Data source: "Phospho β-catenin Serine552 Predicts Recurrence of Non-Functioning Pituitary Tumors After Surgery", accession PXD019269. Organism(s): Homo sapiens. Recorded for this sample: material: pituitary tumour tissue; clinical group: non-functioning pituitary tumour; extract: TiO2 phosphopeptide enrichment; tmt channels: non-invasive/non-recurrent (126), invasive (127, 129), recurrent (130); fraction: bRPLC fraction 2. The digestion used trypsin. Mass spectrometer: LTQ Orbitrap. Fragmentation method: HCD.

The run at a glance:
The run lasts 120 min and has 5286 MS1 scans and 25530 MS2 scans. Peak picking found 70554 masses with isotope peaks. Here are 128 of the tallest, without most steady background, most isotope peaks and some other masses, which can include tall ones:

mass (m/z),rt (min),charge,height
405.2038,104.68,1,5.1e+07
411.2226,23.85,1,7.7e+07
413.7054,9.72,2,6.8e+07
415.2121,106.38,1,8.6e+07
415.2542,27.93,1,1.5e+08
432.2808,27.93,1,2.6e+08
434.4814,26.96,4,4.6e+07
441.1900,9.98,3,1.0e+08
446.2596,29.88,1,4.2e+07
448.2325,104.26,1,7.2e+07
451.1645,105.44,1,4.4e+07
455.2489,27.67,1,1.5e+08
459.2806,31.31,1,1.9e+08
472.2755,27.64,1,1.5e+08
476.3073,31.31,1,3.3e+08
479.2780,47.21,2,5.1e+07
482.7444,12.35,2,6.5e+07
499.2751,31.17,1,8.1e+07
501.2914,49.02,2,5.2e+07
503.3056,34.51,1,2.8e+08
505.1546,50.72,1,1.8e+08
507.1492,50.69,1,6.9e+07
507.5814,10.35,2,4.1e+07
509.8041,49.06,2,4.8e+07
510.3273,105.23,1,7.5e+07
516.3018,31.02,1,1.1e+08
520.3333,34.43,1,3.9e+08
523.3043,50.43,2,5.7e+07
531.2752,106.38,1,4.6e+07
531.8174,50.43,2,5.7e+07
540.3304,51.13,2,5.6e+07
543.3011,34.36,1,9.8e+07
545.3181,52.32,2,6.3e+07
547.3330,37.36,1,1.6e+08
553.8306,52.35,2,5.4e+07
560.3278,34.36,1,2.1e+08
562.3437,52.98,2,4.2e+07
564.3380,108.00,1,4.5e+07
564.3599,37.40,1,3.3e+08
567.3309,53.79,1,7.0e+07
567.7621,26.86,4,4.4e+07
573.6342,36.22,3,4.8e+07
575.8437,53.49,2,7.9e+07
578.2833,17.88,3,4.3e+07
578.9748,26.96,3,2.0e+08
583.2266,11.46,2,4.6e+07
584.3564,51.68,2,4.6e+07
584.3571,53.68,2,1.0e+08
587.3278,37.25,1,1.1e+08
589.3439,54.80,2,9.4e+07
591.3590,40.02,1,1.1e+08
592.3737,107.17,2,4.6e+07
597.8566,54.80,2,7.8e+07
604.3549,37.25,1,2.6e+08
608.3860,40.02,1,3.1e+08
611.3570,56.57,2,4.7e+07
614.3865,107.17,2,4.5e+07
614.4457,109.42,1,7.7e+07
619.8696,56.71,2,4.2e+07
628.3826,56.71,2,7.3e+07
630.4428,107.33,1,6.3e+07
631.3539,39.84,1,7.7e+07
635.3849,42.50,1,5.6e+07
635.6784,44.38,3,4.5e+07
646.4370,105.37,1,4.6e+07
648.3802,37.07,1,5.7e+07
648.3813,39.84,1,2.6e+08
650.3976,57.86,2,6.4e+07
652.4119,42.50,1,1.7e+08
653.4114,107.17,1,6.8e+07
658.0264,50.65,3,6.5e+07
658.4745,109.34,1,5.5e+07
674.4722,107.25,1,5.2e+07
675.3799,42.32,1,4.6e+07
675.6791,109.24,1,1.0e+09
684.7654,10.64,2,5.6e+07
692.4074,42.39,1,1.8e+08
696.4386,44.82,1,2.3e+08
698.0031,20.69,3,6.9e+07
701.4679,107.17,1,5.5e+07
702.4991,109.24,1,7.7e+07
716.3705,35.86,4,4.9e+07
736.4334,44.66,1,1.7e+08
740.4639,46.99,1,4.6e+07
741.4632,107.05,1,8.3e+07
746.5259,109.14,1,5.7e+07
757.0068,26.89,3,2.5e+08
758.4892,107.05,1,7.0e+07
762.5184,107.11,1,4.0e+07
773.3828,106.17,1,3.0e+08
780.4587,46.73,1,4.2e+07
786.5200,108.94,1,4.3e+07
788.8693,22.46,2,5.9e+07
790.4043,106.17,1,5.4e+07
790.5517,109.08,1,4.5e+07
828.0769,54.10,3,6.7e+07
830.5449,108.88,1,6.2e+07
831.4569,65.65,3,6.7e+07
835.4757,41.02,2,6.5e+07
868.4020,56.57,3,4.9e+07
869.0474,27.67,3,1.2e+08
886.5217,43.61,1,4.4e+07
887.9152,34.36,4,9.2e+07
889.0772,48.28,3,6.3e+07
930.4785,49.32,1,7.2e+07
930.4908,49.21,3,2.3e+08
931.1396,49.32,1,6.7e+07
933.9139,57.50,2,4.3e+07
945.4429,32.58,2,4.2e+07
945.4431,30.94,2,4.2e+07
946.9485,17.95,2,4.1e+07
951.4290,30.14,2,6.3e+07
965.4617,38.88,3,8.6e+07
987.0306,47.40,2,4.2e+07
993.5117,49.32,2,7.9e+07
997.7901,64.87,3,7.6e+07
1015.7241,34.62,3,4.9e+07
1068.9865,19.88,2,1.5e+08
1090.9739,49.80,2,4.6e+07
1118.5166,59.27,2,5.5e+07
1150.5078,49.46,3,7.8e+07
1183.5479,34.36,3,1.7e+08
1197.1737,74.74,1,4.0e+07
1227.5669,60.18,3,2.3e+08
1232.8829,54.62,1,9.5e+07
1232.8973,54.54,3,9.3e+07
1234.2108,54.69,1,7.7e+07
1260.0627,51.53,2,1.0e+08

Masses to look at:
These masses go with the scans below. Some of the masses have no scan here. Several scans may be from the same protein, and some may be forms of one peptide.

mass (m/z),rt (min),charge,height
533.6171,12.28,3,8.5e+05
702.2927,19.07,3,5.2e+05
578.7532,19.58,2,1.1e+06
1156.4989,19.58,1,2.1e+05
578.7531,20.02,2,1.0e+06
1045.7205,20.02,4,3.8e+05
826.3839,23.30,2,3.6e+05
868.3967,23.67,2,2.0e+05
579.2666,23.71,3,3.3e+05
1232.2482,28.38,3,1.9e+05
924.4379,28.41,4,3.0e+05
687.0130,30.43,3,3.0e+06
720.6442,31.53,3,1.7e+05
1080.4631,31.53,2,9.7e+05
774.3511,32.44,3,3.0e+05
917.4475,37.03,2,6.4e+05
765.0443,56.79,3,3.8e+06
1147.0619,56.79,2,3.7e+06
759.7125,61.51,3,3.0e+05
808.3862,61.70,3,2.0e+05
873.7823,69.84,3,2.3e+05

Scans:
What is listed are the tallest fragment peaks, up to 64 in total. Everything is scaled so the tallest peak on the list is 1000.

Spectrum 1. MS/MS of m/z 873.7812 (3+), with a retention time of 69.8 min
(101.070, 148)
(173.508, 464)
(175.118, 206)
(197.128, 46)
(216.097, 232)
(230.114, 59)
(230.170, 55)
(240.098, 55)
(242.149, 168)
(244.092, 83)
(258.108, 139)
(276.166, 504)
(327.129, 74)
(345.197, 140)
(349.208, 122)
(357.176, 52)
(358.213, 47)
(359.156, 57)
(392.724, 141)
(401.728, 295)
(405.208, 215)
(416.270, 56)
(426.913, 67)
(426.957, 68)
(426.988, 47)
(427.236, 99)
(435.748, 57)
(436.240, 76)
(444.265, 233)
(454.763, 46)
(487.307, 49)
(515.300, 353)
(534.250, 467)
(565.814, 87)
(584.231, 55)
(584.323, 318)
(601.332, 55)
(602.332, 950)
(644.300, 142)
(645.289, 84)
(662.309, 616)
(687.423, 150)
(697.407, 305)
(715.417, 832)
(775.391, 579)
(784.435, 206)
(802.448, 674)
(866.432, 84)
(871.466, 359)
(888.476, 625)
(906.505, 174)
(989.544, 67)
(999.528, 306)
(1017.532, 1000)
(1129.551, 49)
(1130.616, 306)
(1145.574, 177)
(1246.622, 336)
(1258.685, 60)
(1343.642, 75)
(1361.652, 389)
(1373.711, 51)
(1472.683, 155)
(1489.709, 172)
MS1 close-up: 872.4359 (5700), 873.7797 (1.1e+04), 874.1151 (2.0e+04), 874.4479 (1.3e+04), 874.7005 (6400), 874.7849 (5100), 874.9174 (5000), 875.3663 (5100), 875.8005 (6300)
Possible sequences: {"[TMT6plex]-DVASLSSQLQDTQELLQEETR": 0.99}
Source protein: Myosin-11 (MYH11, P35749)
Peak assignments:
101.070: immonium Q
175.118: y1
216.097: internal-SQ
230.114: internal-TQ
230.170: whole tag
240.098: internal-QE-H2O
242.149: internal-QL
244.092: internal-QD
258.108: internal-QE
276.166: y2
345.197: b1
357.176: internal-LQD
359.156: internal-TQE
405.208: y3
416.270: a2
444.265: b2
487.307: a3
515.300: b3
534.250: y4
584.323: b4-H2O
602.332: b4
644.300: y5-H2O
645.289: y5-NH3
662.309: y5
687.423: a5
697.407: b5-H2O
715.417: b5
775.391: y6
784.435: b6-H2O
802.448: b6
871.466: b7-H2O
888.476: y7
989.544: a8
999.528: b8-H2O
1017.532: b8
1129.551: y20-NH3²⁺
1130.616: b9
1145.574: y9
1246.622: y10
1258.685: b10
1343.642: y11-H2O
1361.652: y11
1373.711: b11
1472.683: y12-NH3
1489.709: y12

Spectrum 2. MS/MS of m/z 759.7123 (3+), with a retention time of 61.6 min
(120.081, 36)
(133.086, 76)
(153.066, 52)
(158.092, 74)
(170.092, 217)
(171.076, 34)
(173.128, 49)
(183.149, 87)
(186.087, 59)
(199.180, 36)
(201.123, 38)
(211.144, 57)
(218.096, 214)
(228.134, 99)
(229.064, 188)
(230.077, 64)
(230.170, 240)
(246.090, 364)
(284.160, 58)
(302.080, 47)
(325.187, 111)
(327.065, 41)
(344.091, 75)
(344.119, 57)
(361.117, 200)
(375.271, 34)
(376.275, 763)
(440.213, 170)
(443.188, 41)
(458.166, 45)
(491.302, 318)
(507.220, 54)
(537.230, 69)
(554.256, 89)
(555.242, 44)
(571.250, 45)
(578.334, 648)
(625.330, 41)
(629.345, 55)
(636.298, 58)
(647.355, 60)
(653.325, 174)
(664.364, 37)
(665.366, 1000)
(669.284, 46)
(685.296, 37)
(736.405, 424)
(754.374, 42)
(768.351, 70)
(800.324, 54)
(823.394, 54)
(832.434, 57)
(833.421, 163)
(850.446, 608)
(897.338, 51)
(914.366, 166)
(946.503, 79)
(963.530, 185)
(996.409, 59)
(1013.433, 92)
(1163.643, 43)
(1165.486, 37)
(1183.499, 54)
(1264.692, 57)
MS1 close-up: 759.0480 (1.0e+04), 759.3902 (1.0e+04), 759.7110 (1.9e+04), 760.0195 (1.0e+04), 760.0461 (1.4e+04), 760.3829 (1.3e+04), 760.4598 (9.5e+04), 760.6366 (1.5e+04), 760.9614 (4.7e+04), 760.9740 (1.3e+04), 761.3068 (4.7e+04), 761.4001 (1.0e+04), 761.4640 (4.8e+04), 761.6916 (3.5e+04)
Possible sequences: {"NMDPLNDNVTSLLNASSDK[TMT6plex]": 0.99}
Source protein: Myosin-11 (MYH11, P35749)
Peak assignments:
158.092: internal-NA-CO
173.128: internal-VT-CO
183.149: internal-PL-CO
186.087: internal-NA
201.123: internal-VT
211.144: internal-PL
218.096: a2
228.134: internal-LN
229.064: b2-NH3
230.077: internal-ND
230.170: whole tag
246.090: b2
325.187: internal-PLN
344.091: b3-NH3
344.119: internal-NDN
361.117: b3
376.275: y1
440.213: internal-DPLN
443.188: internal-NDNV
458.166: b4
491.302: y2
554.256: internal-PLNDN
571.250: b5
578.334: y3
647.355: y4-H2O
653.325: internal-PLNDNV
665.366: y4
685.296: b6
736.405: y5
800.324: b7
832.434: y6-H2O
833.421: y6-NH3
850.446: y6
897.338: b8-NH3
914.366: b8
946.503: y7-NH3
963.530: y7
996.409: b9-NH3
1013.433: b9
1163.643: y9
1183.499: b11-H2O
1264.692: y10

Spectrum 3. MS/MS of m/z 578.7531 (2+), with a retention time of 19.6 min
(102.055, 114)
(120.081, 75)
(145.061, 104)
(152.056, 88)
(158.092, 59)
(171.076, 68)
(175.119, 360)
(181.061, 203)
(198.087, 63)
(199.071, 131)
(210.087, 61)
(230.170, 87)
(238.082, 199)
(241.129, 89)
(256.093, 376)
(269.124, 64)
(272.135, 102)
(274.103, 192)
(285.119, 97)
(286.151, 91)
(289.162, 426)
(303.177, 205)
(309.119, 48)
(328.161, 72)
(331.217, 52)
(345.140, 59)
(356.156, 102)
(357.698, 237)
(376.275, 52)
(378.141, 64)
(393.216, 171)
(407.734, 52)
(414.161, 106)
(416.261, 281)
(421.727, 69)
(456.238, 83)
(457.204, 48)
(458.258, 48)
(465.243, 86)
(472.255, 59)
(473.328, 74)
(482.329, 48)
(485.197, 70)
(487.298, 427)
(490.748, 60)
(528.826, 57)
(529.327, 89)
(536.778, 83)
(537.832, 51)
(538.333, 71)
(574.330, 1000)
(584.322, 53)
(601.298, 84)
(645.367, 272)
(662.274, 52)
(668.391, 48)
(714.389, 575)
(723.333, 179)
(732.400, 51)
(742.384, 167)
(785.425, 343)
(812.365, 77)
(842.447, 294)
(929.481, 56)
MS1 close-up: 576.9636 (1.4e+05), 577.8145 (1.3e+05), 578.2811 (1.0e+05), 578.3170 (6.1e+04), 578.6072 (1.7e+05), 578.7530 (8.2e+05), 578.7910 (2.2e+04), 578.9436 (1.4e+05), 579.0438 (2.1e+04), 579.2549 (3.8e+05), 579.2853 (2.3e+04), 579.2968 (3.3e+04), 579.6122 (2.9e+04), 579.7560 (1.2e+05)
Possible sequences: {"[Acetyl]-SSGAS[Phospho]ASALQR": 0.99}
Source protein: Guanine nucleotide-binding protein G(I)/G(S)/G(O) subunit gamma-10 (GNG10, P50151)
Peak assignments:
102.055: a1
145.061: internal-SG
158.092: y1-NH3
175.119: y1
199.071: b2-H2O
256.093: b3-H2O
274.103: b3
286.151: y2-NH3
303.177: y2
345.140: b4
357.698: y7-H3PO4²⁺
393.216: y8-H3PO4²⁺
414.161: b5-H3PO4
416.261: y3
421.727: y9-H3PO4²⁺
465.243: y10-H3PO4²⁺
485.197: b6-H3PO4
487.298: y4
574.330: y5
645.367: y6
714.389: y7-H3PO4
785.425: y8-H3PO4
812.365: y7
842.447: y9-H3PO4
929.481: y10-H3PO4

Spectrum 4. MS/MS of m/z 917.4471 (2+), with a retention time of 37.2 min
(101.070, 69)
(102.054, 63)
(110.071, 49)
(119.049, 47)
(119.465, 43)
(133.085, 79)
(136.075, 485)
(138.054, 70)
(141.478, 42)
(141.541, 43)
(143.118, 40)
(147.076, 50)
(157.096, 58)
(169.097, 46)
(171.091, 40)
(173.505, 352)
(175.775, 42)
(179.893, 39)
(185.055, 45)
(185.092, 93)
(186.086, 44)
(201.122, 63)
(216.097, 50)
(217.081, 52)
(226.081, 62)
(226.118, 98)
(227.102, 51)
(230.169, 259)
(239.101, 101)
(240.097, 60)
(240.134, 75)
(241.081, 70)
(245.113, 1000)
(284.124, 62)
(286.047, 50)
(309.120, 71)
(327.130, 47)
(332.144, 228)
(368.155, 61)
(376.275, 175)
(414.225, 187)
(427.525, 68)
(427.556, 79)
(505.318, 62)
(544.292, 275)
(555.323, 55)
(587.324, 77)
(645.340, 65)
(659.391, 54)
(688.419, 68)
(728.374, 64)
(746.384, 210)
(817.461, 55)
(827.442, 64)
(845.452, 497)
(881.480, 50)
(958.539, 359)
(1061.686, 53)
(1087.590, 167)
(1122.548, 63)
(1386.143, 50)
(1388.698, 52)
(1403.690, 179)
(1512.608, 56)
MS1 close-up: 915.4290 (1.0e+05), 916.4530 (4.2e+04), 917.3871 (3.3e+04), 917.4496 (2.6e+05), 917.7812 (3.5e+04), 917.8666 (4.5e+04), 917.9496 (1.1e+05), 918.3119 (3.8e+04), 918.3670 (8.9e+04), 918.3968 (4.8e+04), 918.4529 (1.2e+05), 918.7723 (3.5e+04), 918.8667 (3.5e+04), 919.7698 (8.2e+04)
Possible sequences: {"[TMT6plex]-AAGDTTVIENSDVSPE": 0.99}
Source protein: Kinectin (KTN1, Q86UP2)
Peak assignments:
102.054: immonium E
157.096: internal-SP-CO
185.092: internal-SP
201.122: internal-TV
217.081: internal-DT
227.102: y2-H2O
230.169: whole tag
245.113: y2
332.144: y3
544.292: b4
645.340: b5
728.374: b6-H2O
746.384: b6
817.461: a7
827.442: b7-H2O
845.452: b7
958.539: b8
1087.590: b9
1403.690: b12

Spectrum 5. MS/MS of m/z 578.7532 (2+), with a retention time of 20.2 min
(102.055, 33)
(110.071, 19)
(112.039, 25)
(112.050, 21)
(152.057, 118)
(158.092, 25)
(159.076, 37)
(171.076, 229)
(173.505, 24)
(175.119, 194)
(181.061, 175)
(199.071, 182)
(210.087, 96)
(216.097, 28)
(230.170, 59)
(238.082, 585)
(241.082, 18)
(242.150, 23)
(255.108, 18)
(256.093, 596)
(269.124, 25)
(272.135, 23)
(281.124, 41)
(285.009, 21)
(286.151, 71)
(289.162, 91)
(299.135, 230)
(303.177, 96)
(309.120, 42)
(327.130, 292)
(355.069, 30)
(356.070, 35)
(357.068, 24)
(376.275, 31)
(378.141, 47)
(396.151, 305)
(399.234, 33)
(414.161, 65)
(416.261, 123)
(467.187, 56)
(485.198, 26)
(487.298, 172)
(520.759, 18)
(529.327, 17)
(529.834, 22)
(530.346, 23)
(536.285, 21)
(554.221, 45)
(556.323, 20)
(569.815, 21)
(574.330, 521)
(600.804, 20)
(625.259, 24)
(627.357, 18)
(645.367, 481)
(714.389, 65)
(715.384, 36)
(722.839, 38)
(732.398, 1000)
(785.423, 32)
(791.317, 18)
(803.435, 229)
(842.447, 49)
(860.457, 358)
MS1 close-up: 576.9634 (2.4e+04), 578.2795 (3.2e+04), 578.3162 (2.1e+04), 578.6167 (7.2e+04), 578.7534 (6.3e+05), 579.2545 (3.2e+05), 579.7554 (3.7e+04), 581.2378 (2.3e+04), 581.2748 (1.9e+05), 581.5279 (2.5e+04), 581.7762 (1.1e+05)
The same precursor as scan 3. A modification may sit on another residue here, which would move the fragments between the two sites. Shared peaks include scan 3's y1, y2, y3, y4, y5 and y6.
Possible sequences: {"[Acetyl]-SS[Phospho]GASASALQR": 0.75, "[Acetyl]-S[Phospho]SGASASALQR": 0.25}
Same sequence; the site is what is uncertain.
Source protein: Guanine nucleotide-binding protein G(I)/G(S)/G(O) subunit gamma-10 (GNG10, P50151)
Peak assignments for the leading candidate:
102.055: a1
158.092: y1-NH3
159.076: internal-AS
175.119: y1
199.071: b2-H3PO4
216.097: internal-GAS
242.150: internal-LQ
256.093: b3-H3PO4
286.151: y2-NH3
303.177: y2
327.130: b4-H3PO4
399.234: y3-NH3
414.161: b5-H3PO4
416.261: y3
485.198: b6-H3PO4
487.298: y4
556.323: y5-H2O
574.330: y5
627.357: y6-H2O
645.367: y6
714.389: y7-H2O
732.398: y7
785.423: y8-H2O
803.435: y8
842.447: y9-H2O
860.457: y9

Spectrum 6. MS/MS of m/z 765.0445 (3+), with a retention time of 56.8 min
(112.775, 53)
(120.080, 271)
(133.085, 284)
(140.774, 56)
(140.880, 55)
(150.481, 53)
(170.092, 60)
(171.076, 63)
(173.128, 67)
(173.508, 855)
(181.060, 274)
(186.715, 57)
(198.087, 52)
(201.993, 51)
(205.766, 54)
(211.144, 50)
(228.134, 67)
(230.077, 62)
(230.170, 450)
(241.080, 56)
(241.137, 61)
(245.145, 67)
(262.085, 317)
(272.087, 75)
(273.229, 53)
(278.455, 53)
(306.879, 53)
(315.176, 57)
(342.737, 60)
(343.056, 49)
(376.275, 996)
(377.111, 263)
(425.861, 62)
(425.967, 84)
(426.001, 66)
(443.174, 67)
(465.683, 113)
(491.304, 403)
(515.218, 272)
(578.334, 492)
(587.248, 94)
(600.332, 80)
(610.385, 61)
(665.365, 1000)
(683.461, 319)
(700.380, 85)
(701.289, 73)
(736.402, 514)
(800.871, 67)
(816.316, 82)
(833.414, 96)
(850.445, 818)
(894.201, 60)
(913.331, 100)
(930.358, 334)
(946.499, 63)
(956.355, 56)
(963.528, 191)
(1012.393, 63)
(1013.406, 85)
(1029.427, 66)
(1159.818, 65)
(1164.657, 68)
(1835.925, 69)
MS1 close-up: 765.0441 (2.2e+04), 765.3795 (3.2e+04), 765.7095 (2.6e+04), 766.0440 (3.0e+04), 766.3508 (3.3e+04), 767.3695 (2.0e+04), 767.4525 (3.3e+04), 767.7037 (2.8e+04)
Against scan 2, the neutral mass is about 16.00 Da heavier. Recurring here: that scan's y1, y2, y3, y4, y5, y6 and y7. Shifted by that mass: that scan's b2 to 262.085, b3 to 377.111, b5 to 587.248, b6 to 701.289, b7 to 816.316.
Possible sequences: {"NM[Oxidation]DPLNDNVTSLLNASSDK[TMT6plex]": 0.99}
Source protein: Myosin-11 (MYH11, P35749)
Peak assignments:
198.087: b2-CH4SO
211.144: internal-PL
228.134: internal-LN
230.077: internal-ND
230.170: whole tag
262.085: b2
376.275: y1
377.111: b3
491.304: y2
578.334: y3
587.248: b5
665.365: y4
701.289: b6
736.402: y5
816.316: b7
833.414: y6-NH3
850.445: y6
913.331: b8-NH3
930.358: b8
946.499: y7-NH3
963.528: y7
1012.393: b9-NH3
1029.427: b9

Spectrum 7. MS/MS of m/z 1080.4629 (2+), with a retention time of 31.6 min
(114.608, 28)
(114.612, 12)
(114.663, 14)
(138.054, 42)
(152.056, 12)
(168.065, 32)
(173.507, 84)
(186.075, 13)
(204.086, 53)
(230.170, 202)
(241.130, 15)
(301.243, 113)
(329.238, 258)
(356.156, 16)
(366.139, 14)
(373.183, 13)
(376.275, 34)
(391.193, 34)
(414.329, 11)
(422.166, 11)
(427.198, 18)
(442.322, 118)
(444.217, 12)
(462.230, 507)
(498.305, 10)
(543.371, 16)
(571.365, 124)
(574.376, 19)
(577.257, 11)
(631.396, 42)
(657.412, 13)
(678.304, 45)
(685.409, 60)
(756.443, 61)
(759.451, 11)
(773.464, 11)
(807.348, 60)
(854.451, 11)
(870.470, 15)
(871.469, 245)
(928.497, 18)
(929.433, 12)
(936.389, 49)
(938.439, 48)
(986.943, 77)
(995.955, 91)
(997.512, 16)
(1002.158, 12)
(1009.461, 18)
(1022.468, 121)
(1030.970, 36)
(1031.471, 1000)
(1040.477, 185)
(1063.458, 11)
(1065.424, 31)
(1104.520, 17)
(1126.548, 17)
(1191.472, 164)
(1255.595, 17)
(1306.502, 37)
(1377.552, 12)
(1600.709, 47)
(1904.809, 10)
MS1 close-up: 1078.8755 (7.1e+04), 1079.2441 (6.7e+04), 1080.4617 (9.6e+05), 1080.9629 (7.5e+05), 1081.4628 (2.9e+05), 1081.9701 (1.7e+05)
Possible sequences: {"[TMT6plex]-VIENADGS[Phospho]EEETDTRDA": 0.99}
Source protein: Myosin-11 (MYH11, P35749)
Peak assignments:
230.170: whole tag
301.243: a1
329.238: b1
373.183: internal-DTR
414.329: a2
442.322: b2
444.217: y4-H2O
462.230: y4
543.371: a3
571.365: b3
577.257: y5
657.412: a4
678.304: y6
685.409: b4
756.443: b5
807.348: y7
854.451: b6-NH3
871.469: b6
928.497: b7
929.433: b15-H3PO4²⁺
936.389: y8
986.943: b16-H3PO4²⁺
997.512: b8-H3PO4
1031.471: p-H3PO4²⁺
1065.424: y9
1126.548: b9-H3PO4
1191.472: y11-H3PO4
1255.595: b10-H3PO4
1306.502: y12-H3PO4
1600.709: b13-H3PO4

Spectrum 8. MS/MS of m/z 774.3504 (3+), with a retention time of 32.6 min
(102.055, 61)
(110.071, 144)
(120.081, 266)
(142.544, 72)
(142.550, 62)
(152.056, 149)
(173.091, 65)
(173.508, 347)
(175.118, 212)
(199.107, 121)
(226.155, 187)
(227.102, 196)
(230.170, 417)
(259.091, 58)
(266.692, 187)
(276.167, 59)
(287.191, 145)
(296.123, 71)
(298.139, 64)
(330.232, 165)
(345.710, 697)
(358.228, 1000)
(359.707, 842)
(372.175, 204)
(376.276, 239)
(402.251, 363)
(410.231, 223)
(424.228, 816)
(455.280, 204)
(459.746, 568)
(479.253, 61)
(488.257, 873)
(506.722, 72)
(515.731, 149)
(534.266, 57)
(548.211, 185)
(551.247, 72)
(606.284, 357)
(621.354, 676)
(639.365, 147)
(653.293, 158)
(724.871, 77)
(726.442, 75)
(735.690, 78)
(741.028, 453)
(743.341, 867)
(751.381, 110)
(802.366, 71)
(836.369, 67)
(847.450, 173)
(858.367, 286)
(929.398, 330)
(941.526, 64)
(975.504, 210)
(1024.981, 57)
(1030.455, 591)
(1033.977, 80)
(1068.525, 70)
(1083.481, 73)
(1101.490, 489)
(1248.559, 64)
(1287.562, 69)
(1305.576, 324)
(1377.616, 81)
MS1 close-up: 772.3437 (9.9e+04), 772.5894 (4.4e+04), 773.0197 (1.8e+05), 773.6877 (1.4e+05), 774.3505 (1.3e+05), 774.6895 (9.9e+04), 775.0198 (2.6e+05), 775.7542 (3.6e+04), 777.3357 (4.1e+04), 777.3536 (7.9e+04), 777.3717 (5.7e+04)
Possible sequences: {"[TMT6plex]-GAPPS[Phospho]PEAGFATADHSSQER": 0.99}
Source protein: Coordinator of PRMT5 and differentiation stimulator (COPRS, Q9NQ92)
Peak assignments:
102.055: immonium E
110.071: immonium H
120.081: immonium F
173.091: internal-AT
175.118: y1
199.107: internal-PE-CO
227.102: internal-PE
230.170: whole tag
287.191: b1
298.139: internal-PEA
330.232: a2
358.228: b2
372.175: y6²⁺
455.280: b3
506.722: y9-H2O²⁺
515.731: y9²⁺
551.247: y10²⁺
606.284: y5
621.354: b5-H3PO4
653.293: y12²⁺
743.341: y6
836.369: y16-H3PO4²⁺
847.450: b7-H3PO4
858.367: y7
929.398: y8
975.504: b9-H3PO4
1024.981: b19-H3PO4²⁺
1030.455: y9
1083.481: y10-H2O
1101.490: y10
1248.559: y11
1287.562: y12-H2O
1305.576: y12

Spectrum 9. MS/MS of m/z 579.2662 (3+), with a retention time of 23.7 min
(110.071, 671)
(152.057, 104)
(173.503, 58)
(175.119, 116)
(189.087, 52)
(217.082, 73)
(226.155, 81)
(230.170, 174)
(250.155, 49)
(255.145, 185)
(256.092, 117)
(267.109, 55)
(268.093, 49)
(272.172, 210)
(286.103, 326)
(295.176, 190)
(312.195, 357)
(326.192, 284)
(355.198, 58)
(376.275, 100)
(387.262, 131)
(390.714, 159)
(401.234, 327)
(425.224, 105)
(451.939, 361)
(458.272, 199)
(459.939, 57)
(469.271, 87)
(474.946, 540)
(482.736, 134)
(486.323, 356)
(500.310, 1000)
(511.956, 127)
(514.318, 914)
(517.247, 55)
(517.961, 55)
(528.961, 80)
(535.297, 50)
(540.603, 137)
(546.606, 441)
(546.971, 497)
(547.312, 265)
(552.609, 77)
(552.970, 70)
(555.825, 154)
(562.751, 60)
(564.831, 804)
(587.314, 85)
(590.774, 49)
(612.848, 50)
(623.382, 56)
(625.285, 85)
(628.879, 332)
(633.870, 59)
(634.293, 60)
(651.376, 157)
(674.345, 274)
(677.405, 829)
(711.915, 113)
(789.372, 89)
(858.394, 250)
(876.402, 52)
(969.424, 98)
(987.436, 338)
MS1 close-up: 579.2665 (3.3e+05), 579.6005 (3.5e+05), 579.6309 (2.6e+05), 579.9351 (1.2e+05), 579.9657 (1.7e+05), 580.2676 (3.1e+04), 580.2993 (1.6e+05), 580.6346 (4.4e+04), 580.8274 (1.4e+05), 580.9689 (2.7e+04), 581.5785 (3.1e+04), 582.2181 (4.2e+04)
Possible sequences: {"[TMT6plex]-GNLHES[Phospho]DSESVPR": 0.99}
Source protein: Kinectin (KTN1, Q86UP2)
Peak assignments:
110.071: immonium H
175.119: y1
189.087: internal-SE-CO
217.082: internal-SE
230.170: whole tag
255.145: y2-NH3
267.109: internal-HE
272.172: y2
326.192: b4²⁺
390.714: b5²⁺
401.234: b2
425.224: b6-H3PO4²⁺
458.272: y4
482.736: b7-H3PO4²⁺
486.323: a3
514.318: b3
546.606: p-H3PO4³⁺
562.751: y10-H3PO4²⁺
587.314: y5
590.774: b9-H3PO4²⁺
623.382: a4
634.293: b10-H3PO4²⁺
651.376: b4
674.345: y6
789.372: y7
858.394: y8-H3PO4
987.436: y9-H3PO4

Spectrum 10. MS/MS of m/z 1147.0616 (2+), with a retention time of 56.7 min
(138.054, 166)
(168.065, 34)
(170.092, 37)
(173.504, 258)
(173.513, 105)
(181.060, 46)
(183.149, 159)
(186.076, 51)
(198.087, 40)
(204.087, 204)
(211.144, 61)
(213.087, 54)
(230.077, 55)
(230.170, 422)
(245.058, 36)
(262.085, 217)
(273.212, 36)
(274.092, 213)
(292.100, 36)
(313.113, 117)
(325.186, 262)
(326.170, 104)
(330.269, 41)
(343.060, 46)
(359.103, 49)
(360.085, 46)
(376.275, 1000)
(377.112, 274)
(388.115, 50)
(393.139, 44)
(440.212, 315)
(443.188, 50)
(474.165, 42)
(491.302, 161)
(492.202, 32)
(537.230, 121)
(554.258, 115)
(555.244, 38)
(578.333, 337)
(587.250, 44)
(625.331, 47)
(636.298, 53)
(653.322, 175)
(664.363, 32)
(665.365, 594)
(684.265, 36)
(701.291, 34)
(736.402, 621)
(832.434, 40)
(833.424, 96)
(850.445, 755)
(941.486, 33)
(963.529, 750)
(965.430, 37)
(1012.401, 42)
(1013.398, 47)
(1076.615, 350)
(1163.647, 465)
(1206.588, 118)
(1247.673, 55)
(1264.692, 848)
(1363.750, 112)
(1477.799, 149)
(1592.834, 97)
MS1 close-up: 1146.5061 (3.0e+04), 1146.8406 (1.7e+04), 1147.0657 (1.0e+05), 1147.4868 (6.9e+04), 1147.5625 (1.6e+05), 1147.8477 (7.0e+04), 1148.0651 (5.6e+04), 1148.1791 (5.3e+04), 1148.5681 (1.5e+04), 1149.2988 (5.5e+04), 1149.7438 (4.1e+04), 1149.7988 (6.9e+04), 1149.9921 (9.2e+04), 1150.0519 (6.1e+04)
The same neutral mass as scan 6, in a different charge state and at about the same time. Shared peaks include that scan's b6, y1, y2, y3, y4, y5, y6 and y7.
Possible sequences: {"NM[Oxidation]DPLNDNVTSLLNASSDK[TMT6plex]": 0.99}
Source protein: Myosin-11 (MYH11, P35749)
Peak assignments:
183.149: internal-PL-CO
198.087: b2-CH4SO
211.144: internal-PL
213.087: internal-DP
230.077: internal-ND
230.170: whole tag
245.058: b2-NH3
262.085: b2
313.113: b3-CH4SO
325.186: internal-PLN
326.170: internal-DPL
359.103: b3-H2O
360.085: b3-NH3
376.275: y1
377.112: b3
440.212: internal-DPLN
443.188: internal-NDNV
474.165: b4
491.302: y2
554.258: internal-PLNDN
578.333: y3
587.250: b5
653.322: internal-PLNDNV
665.365: y4
684.265: b6-NH3
701.291: b6
736.402: y5
832.434: y6-H2O
833.424: y6-NH3
850.445: y6
963.529: y7
965.430: b9-CH4SO
1012.401: b9-NH3
1013.398: b9-NH3 M+1
1076.615: y8
1163.647: y9
1247.673: y10-NH3
1264.692: y10
1363.750: y11
1477.799: y12
1592.834: y13

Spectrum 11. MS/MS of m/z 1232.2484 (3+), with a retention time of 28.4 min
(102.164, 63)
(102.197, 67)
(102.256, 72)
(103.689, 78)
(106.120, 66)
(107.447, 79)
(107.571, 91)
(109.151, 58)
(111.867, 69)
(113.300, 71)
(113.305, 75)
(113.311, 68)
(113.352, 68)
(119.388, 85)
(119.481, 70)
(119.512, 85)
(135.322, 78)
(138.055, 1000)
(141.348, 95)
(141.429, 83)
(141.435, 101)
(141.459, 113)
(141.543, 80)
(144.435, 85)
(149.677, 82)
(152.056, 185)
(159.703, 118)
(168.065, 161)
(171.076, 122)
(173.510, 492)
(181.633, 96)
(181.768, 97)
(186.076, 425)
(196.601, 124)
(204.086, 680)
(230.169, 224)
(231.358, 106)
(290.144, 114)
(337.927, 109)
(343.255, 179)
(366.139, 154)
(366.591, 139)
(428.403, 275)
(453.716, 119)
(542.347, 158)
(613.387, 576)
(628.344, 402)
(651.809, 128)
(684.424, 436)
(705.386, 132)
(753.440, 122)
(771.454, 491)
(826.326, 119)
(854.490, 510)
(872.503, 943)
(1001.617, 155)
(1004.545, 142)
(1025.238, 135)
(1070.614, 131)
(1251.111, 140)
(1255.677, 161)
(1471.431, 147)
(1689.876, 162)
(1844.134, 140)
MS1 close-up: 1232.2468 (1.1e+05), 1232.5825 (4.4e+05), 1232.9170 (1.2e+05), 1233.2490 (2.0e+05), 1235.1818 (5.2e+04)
Possible sequences: {"[TMT6plex]-IQAAASTPTNATAASDANTGDRGQTNNAASASASNST": 0.60}
Source protein: Glycogen synthase kinase-3 beta (GSK3B, P49841), if the peptide is right
Peak assignments:
230.169: whole tag
343.255: b1
542.347: b3
613.387: b4
684.424: b5
753.440: b6-H2O
771.454: b6
854.490: b7-H2O
872.503: b7
1070.614: b9
1255.677: b11

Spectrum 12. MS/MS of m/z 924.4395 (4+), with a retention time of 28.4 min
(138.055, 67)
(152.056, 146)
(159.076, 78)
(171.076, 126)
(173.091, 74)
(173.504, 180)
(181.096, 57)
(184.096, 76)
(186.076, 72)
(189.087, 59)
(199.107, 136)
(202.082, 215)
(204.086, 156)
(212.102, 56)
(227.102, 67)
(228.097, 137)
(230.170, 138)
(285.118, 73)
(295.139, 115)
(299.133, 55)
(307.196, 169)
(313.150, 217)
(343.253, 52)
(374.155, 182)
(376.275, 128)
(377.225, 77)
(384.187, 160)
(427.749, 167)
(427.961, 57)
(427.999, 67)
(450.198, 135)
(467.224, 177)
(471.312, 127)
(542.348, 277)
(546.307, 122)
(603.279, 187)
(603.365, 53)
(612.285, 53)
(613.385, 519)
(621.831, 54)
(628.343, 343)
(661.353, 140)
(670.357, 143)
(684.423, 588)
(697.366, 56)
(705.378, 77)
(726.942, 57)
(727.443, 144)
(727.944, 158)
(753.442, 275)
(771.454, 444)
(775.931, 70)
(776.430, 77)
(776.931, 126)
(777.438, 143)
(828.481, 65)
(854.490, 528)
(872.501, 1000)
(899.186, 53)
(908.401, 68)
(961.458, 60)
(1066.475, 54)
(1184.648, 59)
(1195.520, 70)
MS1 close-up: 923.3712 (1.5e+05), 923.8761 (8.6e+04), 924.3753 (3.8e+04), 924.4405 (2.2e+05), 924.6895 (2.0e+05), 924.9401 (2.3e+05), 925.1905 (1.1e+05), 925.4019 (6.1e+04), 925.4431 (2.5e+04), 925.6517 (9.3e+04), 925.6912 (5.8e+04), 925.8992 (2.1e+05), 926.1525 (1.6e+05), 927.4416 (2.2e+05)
Possible sequences: {"[TMT6plex]-IQAAASTPTNATAASDANTGDRGQTNNAASASASNST": 0.90}
Source protein: Glycogen synthase kinase-3 beta (GSK3B, P49841)
Peak assignments:
159.076: internal-AS
173.091: internal-AT
181.096: internal-TP-H2O
189.087: y2-H2O
199.107: internal-TP
202.082: internal-SN
230.170: whole tag
295.139: internal-PTN-H2O
313.150: internal-PTN
343.253: b1
384.187: internal-PTNA
471.312: b2
542.348: b3
613.385: b4
684.423: b5
753.442: b6-H2O
771.454: b6
854.490: b7-H2O
872.501: b7
1184.648: b10
1195.520: y13

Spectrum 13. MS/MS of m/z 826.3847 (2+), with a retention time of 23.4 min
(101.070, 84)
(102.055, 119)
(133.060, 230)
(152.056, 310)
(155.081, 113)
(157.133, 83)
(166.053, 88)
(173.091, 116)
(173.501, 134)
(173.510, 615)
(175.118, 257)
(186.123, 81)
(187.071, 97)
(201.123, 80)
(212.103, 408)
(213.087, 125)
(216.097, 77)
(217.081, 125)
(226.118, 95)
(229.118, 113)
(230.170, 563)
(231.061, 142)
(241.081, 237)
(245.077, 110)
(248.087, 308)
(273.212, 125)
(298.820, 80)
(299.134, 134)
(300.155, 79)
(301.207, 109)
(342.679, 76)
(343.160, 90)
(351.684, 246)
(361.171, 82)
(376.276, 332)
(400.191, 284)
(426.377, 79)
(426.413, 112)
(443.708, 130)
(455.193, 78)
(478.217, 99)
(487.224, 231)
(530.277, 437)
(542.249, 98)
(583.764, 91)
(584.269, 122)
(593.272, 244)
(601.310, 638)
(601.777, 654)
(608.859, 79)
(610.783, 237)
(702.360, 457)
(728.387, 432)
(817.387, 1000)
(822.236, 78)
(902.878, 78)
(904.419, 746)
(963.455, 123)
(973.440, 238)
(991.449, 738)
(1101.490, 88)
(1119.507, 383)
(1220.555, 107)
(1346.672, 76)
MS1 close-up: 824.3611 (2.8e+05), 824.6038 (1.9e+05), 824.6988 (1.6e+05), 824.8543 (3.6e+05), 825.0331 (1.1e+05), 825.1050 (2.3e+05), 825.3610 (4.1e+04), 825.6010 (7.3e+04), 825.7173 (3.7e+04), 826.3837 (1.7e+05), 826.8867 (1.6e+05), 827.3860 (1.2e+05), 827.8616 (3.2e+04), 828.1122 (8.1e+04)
Possible sequences: {"[TMT6plex]-AGGDATDSSQTALDN": 0.99}
Source protein: CLIP-associating protein 2 (CLASP2, O75122)
Peak assignments:
101.070: immonium Q
133.060: y1
155.081: internal-AT-H2O
173.091: internal-AT
187.071: internal-DA
201.123: internal-LD-CO
216.097: internal-SQ
217.081: internal-TD
229.118: internal-LD
230.170: whole tag
231.061: y2-NH3
248.087: y2
273.212: a1
300.155: internal-ALD
301.207: b1
343.160: y3-H2O
361.171: y3
530.277: b4
601.310: b5
702.360: b6
817.387: b7
904.419: b8
963.455: a9
973.440: b9-H2O
991.449: b9
1101.490: b10-H2O
1119.507: b10
1220.555: b11

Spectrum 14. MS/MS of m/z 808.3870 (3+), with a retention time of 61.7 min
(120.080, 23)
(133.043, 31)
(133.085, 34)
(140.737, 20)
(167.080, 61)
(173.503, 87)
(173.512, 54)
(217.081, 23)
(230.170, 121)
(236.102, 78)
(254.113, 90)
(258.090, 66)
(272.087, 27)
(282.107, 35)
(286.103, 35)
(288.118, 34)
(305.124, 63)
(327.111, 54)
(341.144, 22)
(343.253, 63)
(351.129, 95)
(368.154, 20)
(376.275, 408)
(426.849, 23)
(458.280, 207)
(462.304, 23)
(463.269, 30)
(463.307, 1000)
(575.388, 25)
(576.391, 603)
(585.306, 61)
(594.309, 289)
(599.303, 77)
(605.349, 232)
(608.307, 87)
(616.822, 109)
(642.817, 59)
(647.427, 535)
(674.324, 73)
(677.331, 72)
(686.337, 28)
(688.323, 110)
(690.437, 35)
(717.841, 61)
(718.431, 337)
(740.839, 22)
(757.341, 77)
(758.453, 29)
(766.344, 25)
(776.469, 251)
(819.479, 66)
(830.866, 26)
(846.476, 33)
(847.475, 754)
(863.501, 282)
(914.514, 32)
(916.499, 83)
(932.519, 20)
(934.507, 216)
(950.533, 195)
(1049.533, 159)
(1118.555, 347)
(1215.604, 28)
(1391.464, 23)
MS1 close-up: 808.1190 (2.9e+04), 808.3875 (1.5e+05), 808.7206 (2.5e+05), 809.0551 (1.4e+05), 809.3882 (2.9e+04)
Possible sequences: {"[TMT6plex]-LDFIESDS[Phospho]PC[Carbamidomethyl]SSEALSK[TMT6plex]": 0.99}
Source protein: Eukaryotic translation initiation factor 4 gamma 3 (EIF4G3, O43432)
Peak assignments:
120.080: immonium F
133.043: immonium C(cam)
217.081: internal-ES
230.170: whole tag
258.090: internal-PC[Carbamidomethyl]
288.118: internal-SEA
343.253: b1
376.275: y1
458.280: b2
463.307: y2
576.391: y3
605.349: b3
647.427: y4
690.437: a4
718.431: b4
758.453: y5-H2O
776.469: y5
819.479: a5
846.476: y6-NH3
847.475: b5
863.501: y6
916.499: b6-H2O
932.519: y7-H2O
934.507: b6
950.533: y7
1049.533: b7
1118.555: b8-H3PO4
1215.604: b9-H3PO4

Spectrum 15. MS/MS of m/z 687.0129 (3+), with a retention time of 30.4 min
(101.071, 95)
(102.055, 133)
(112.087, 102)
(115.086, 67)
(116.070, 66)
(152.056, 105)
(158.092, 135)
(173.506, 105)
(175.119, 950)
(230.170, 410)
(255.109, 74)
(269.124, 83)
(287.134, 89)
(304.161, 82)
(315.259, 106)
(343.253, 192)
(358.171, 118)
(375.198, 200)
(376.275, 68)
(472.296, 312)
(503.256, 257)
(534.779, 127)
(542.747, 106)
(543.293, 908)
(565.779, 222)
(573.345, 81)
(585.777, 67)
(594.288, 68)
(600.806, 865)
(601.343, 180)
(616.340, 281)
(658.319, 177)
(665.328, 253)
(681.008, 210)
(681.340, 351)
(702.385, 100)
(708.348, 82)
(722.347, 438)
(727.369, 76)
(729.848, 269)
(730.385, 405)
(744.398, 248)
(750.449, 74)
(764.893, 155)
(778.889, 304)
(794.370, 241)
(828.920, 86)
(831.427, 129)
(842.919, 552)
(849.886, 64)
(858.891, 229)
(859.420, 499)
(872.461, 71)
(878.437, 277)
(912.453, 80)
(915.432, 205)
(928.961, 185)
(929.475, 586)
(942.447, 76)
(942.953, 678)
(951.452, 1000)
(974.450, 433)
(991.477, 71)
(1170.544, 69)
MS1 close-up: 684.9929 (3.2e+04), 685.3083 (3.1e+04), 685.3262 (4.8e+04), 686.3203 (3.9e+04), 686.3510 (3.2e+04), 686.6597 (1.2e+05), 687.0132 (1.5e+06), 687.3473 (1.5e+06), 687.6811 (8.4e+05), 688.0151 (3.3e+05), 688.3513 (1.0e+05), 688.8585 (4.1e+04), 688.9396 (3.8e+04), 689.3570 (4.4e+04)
Possible sequences: {"[TMT6plex]-LEEEEDRGQQLQAER": 0.99}
Source protein: Myosin-11 (MYH11, P35749)
Peak assignments:
101.071: immonium Q
102.055: immonium E
112.087: immonium R-NH3
158.092: y1-NH3
175.119: y1
230.170: whole tag
287.134: y2-NH3
304.161: y2
315.259: a1
343.253: b1
358.171: y3-NH3
375.198: y3
472.296: b2
503.256: y4
534.779: y9-NH3²⁺
543.293: y9²⁺
565.779: b7²⁺
573.345: a3
585.777: b8-NH3²⁺
594.288: b8²⁺
600.806: y10²⁺
601.343: b3
616.340: y5
658.319: b9²⁺
665.328: y11²⁺
681.008: p-H2O³⁺
681.340: p-NH3³⁺
702.385: a4
722.347: b10²⁺
727.369: y6-NH3
729.848: y12²⁺
730.385: b4
744.398: y6
778.889: b11²⁺
794.370: y13²⁺
831.427: a5
842.919: b12²⁺
849.886: y14-H2O²⁺
858.891: y14²⁺
859.420: b5
872.461: y7
878.437: b13²⁺
912.453: y8-NH3
929.475: y8
942.953: b14²⁺
974.450: b6
1170.544: b8-NH3

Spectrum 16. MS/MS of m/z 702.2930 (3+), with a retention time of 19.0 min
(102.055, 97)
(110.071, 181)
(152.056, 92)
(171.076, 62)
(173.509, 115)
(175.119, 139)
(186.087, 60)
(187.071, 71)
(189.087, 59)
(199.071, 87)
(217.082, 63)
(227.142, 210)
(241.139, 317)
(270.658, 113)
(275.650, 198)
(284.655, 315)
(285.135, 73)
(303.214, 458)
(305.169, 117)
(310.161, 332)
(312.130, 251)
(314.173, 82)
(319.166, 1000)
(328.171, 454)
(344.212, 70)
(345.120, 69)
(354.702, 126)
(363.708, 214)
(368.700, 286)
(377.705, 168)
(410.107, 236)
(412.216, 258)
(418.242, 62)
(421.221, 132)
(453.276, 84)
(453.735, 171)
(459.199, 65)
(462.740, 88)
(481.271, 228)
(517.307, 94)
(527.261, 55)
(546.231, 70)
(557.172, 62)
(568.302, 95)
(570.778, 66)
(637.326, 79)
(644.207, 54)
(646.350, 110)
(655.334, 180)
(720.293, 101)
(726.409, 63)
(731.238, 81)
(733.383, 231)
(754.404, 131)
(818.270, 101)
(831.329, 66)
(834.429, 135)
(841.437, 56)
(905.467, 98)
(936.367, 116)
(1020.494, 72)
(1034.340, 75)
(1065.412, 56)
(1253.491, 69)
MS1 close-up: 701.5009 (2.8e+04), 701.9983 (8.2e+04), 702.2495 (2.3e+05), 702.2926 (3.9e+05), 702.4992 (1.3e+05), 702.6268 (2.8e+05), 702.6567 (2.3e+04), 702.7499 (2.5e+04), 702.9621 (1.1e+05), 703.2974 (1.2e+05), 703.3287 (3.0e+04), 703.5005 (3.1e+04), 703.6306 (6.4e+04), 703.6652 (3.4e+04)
Possible sequences: {"[TMT6plex]-GGHSSVSTESESSSFHS[Phospho]S": 0.65, "[TMT6plex]-GGHSSVSTESESSSFHSS[Phospho]": 0.30}
Same sequence; the site is what is uncertain.
Source protein: C-X-C chemokine receptor type 4 (CXCR4, P61073)
Peak assignments for the leading candidate:
102.055: immonium E
110.071: immonium H
171.076: internal-ST-H2O
189.087: internal-ST
199.071: internal-ES-H2O
217.082: internal-ES
241.139: b3²⁺
275.650: b4-H2O²⁺
284.655: b4²⁺
285.135: internal-FH
312.130: y3-H3PO4
319.166: b5-H2O²⁺
328.171: b5²⁺
344.212: b2
368.700: b6-H2O²⁺
377.705: b6²⁺
410.107: y3
412.216: b7-H2O²⁺
421.221: b7²⁺
453.276: a3
459.199: y4-H3PO4
462.740: b8-H2O²⁺
481.271: b3
527.261: b9-H2O²⁺
546.231: y5-H3PO4
557.172: y4
568.302: b4
570.778: b10-H2O²⁺
637.326: b5-H2O
644.207: y5
655.334: b5
720.293: y7-H3PO4
726.409: a6
731.238: y6
754.404: b6
818.270: y7
841.437: b7
936.367: y9-H3PO4
1034.340: y9
1065.412: y10-H3PO4
1253.491: y12-H3PO4

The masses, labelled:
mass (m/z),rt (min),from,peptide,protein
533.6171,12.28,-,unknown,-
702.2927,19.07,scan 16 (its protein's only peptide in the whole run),[TMT6plex]-GGHSSVSTESESSSFHS[Phospho]S (site uncertain),CXCR4 (rests on one peptide)
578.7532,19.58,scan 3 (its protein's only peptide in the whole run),[Acetyl]-SSGAS[Phospho]ASALQR,GNG10 (rests on one peptide)
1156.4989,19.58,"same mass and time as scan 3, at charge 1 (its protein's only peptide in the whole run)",[Acetyl]-SSGAS[Phospho]ASALQR,GNG10 (rests on one peptide)
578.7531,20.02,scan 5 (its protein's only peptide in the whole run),[Acetyl]-SS[Phospho]GASASALQR (site uncertain),GNG10 (rests on one peptide)
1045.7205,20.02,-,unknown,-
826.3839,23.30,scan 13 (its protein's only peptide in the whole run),[TMT6plex]-AGGDATDSSQTALDN,CLASP2 (rests on one peptide)
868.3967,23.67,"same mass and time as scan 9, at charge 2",[TMT6plex]-GNLHES[Phospho]DSESVPR,KTN1
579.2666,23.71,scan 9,[TMT6plex]-GNLHES[Phospho]DSESVPR,KTN1
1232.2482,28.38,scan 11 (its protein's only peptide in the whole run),[TMT6plex]-IQAAASTPTNATAASDANTGDRGQTNNAASASASNST (uncertain),"GSK3B, if the peptide is right (rests on one peptide)"
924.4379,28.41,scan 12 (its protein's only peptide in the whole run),[TMT6plex]-IQAAASTPTNATAASDANTGDRGQTNNAASASASNST,GSK3B (rests on one peptide)
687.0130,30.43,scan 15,[TMT6plex]-LEEEEDRGQQLQAER,MYH11
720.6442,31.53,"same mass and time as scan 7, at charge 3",[TMT6plex]-VIENADGS[Phospho]EEETDTRDA,MYH11
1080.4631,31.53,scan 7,[TMT6plex]-VIENADGS[Phospho]EEETDTRDA,MYH11
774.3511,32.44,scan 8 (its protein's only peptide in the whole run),[TMT6plex]-GAPPS[Phospho]PEAGFATADHSSQER,COPRS (rests on one peptide)
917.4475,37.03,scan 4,[TMT6plex]-AAGDTTVIENSDVSPE,KTN1
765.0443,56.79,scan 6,NM[Oxidation]DPLNDNVTSLLNASSDK[TMT6plex],MYH11
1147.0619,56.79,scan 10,NM[Oxidation]DPLNDNVTSLLNASSDK[TMT6plex],MYH11
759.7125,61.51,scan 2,NMDPLNDNVTSLLNASSDK[TMT6plex],MYH11
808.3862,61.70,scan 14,[TMT6plex]-LDFIESDS[Phospho]PC[Carbamidomethyl]SSEALSK[TMT6plex],EIF4G3
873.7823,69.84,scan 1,[TMT6plex]-DVASLSSQLQDTQELLQEETR,MYH11

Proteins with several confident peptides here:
- Scans 1, 2, 6, 7, 10 and 15: 4 peptides of Myosin-11 (MYH11, P35749). These scans cover residues 595-613, 931-945, 1309-1329 and 1947-1963 of its 1972 residues.
- Scans 4 and 9: 2 peptides of Kinectin (KTN1, Q86UP2). These scans cover residues 70-82 and 1300-1315 of its 1357 residues.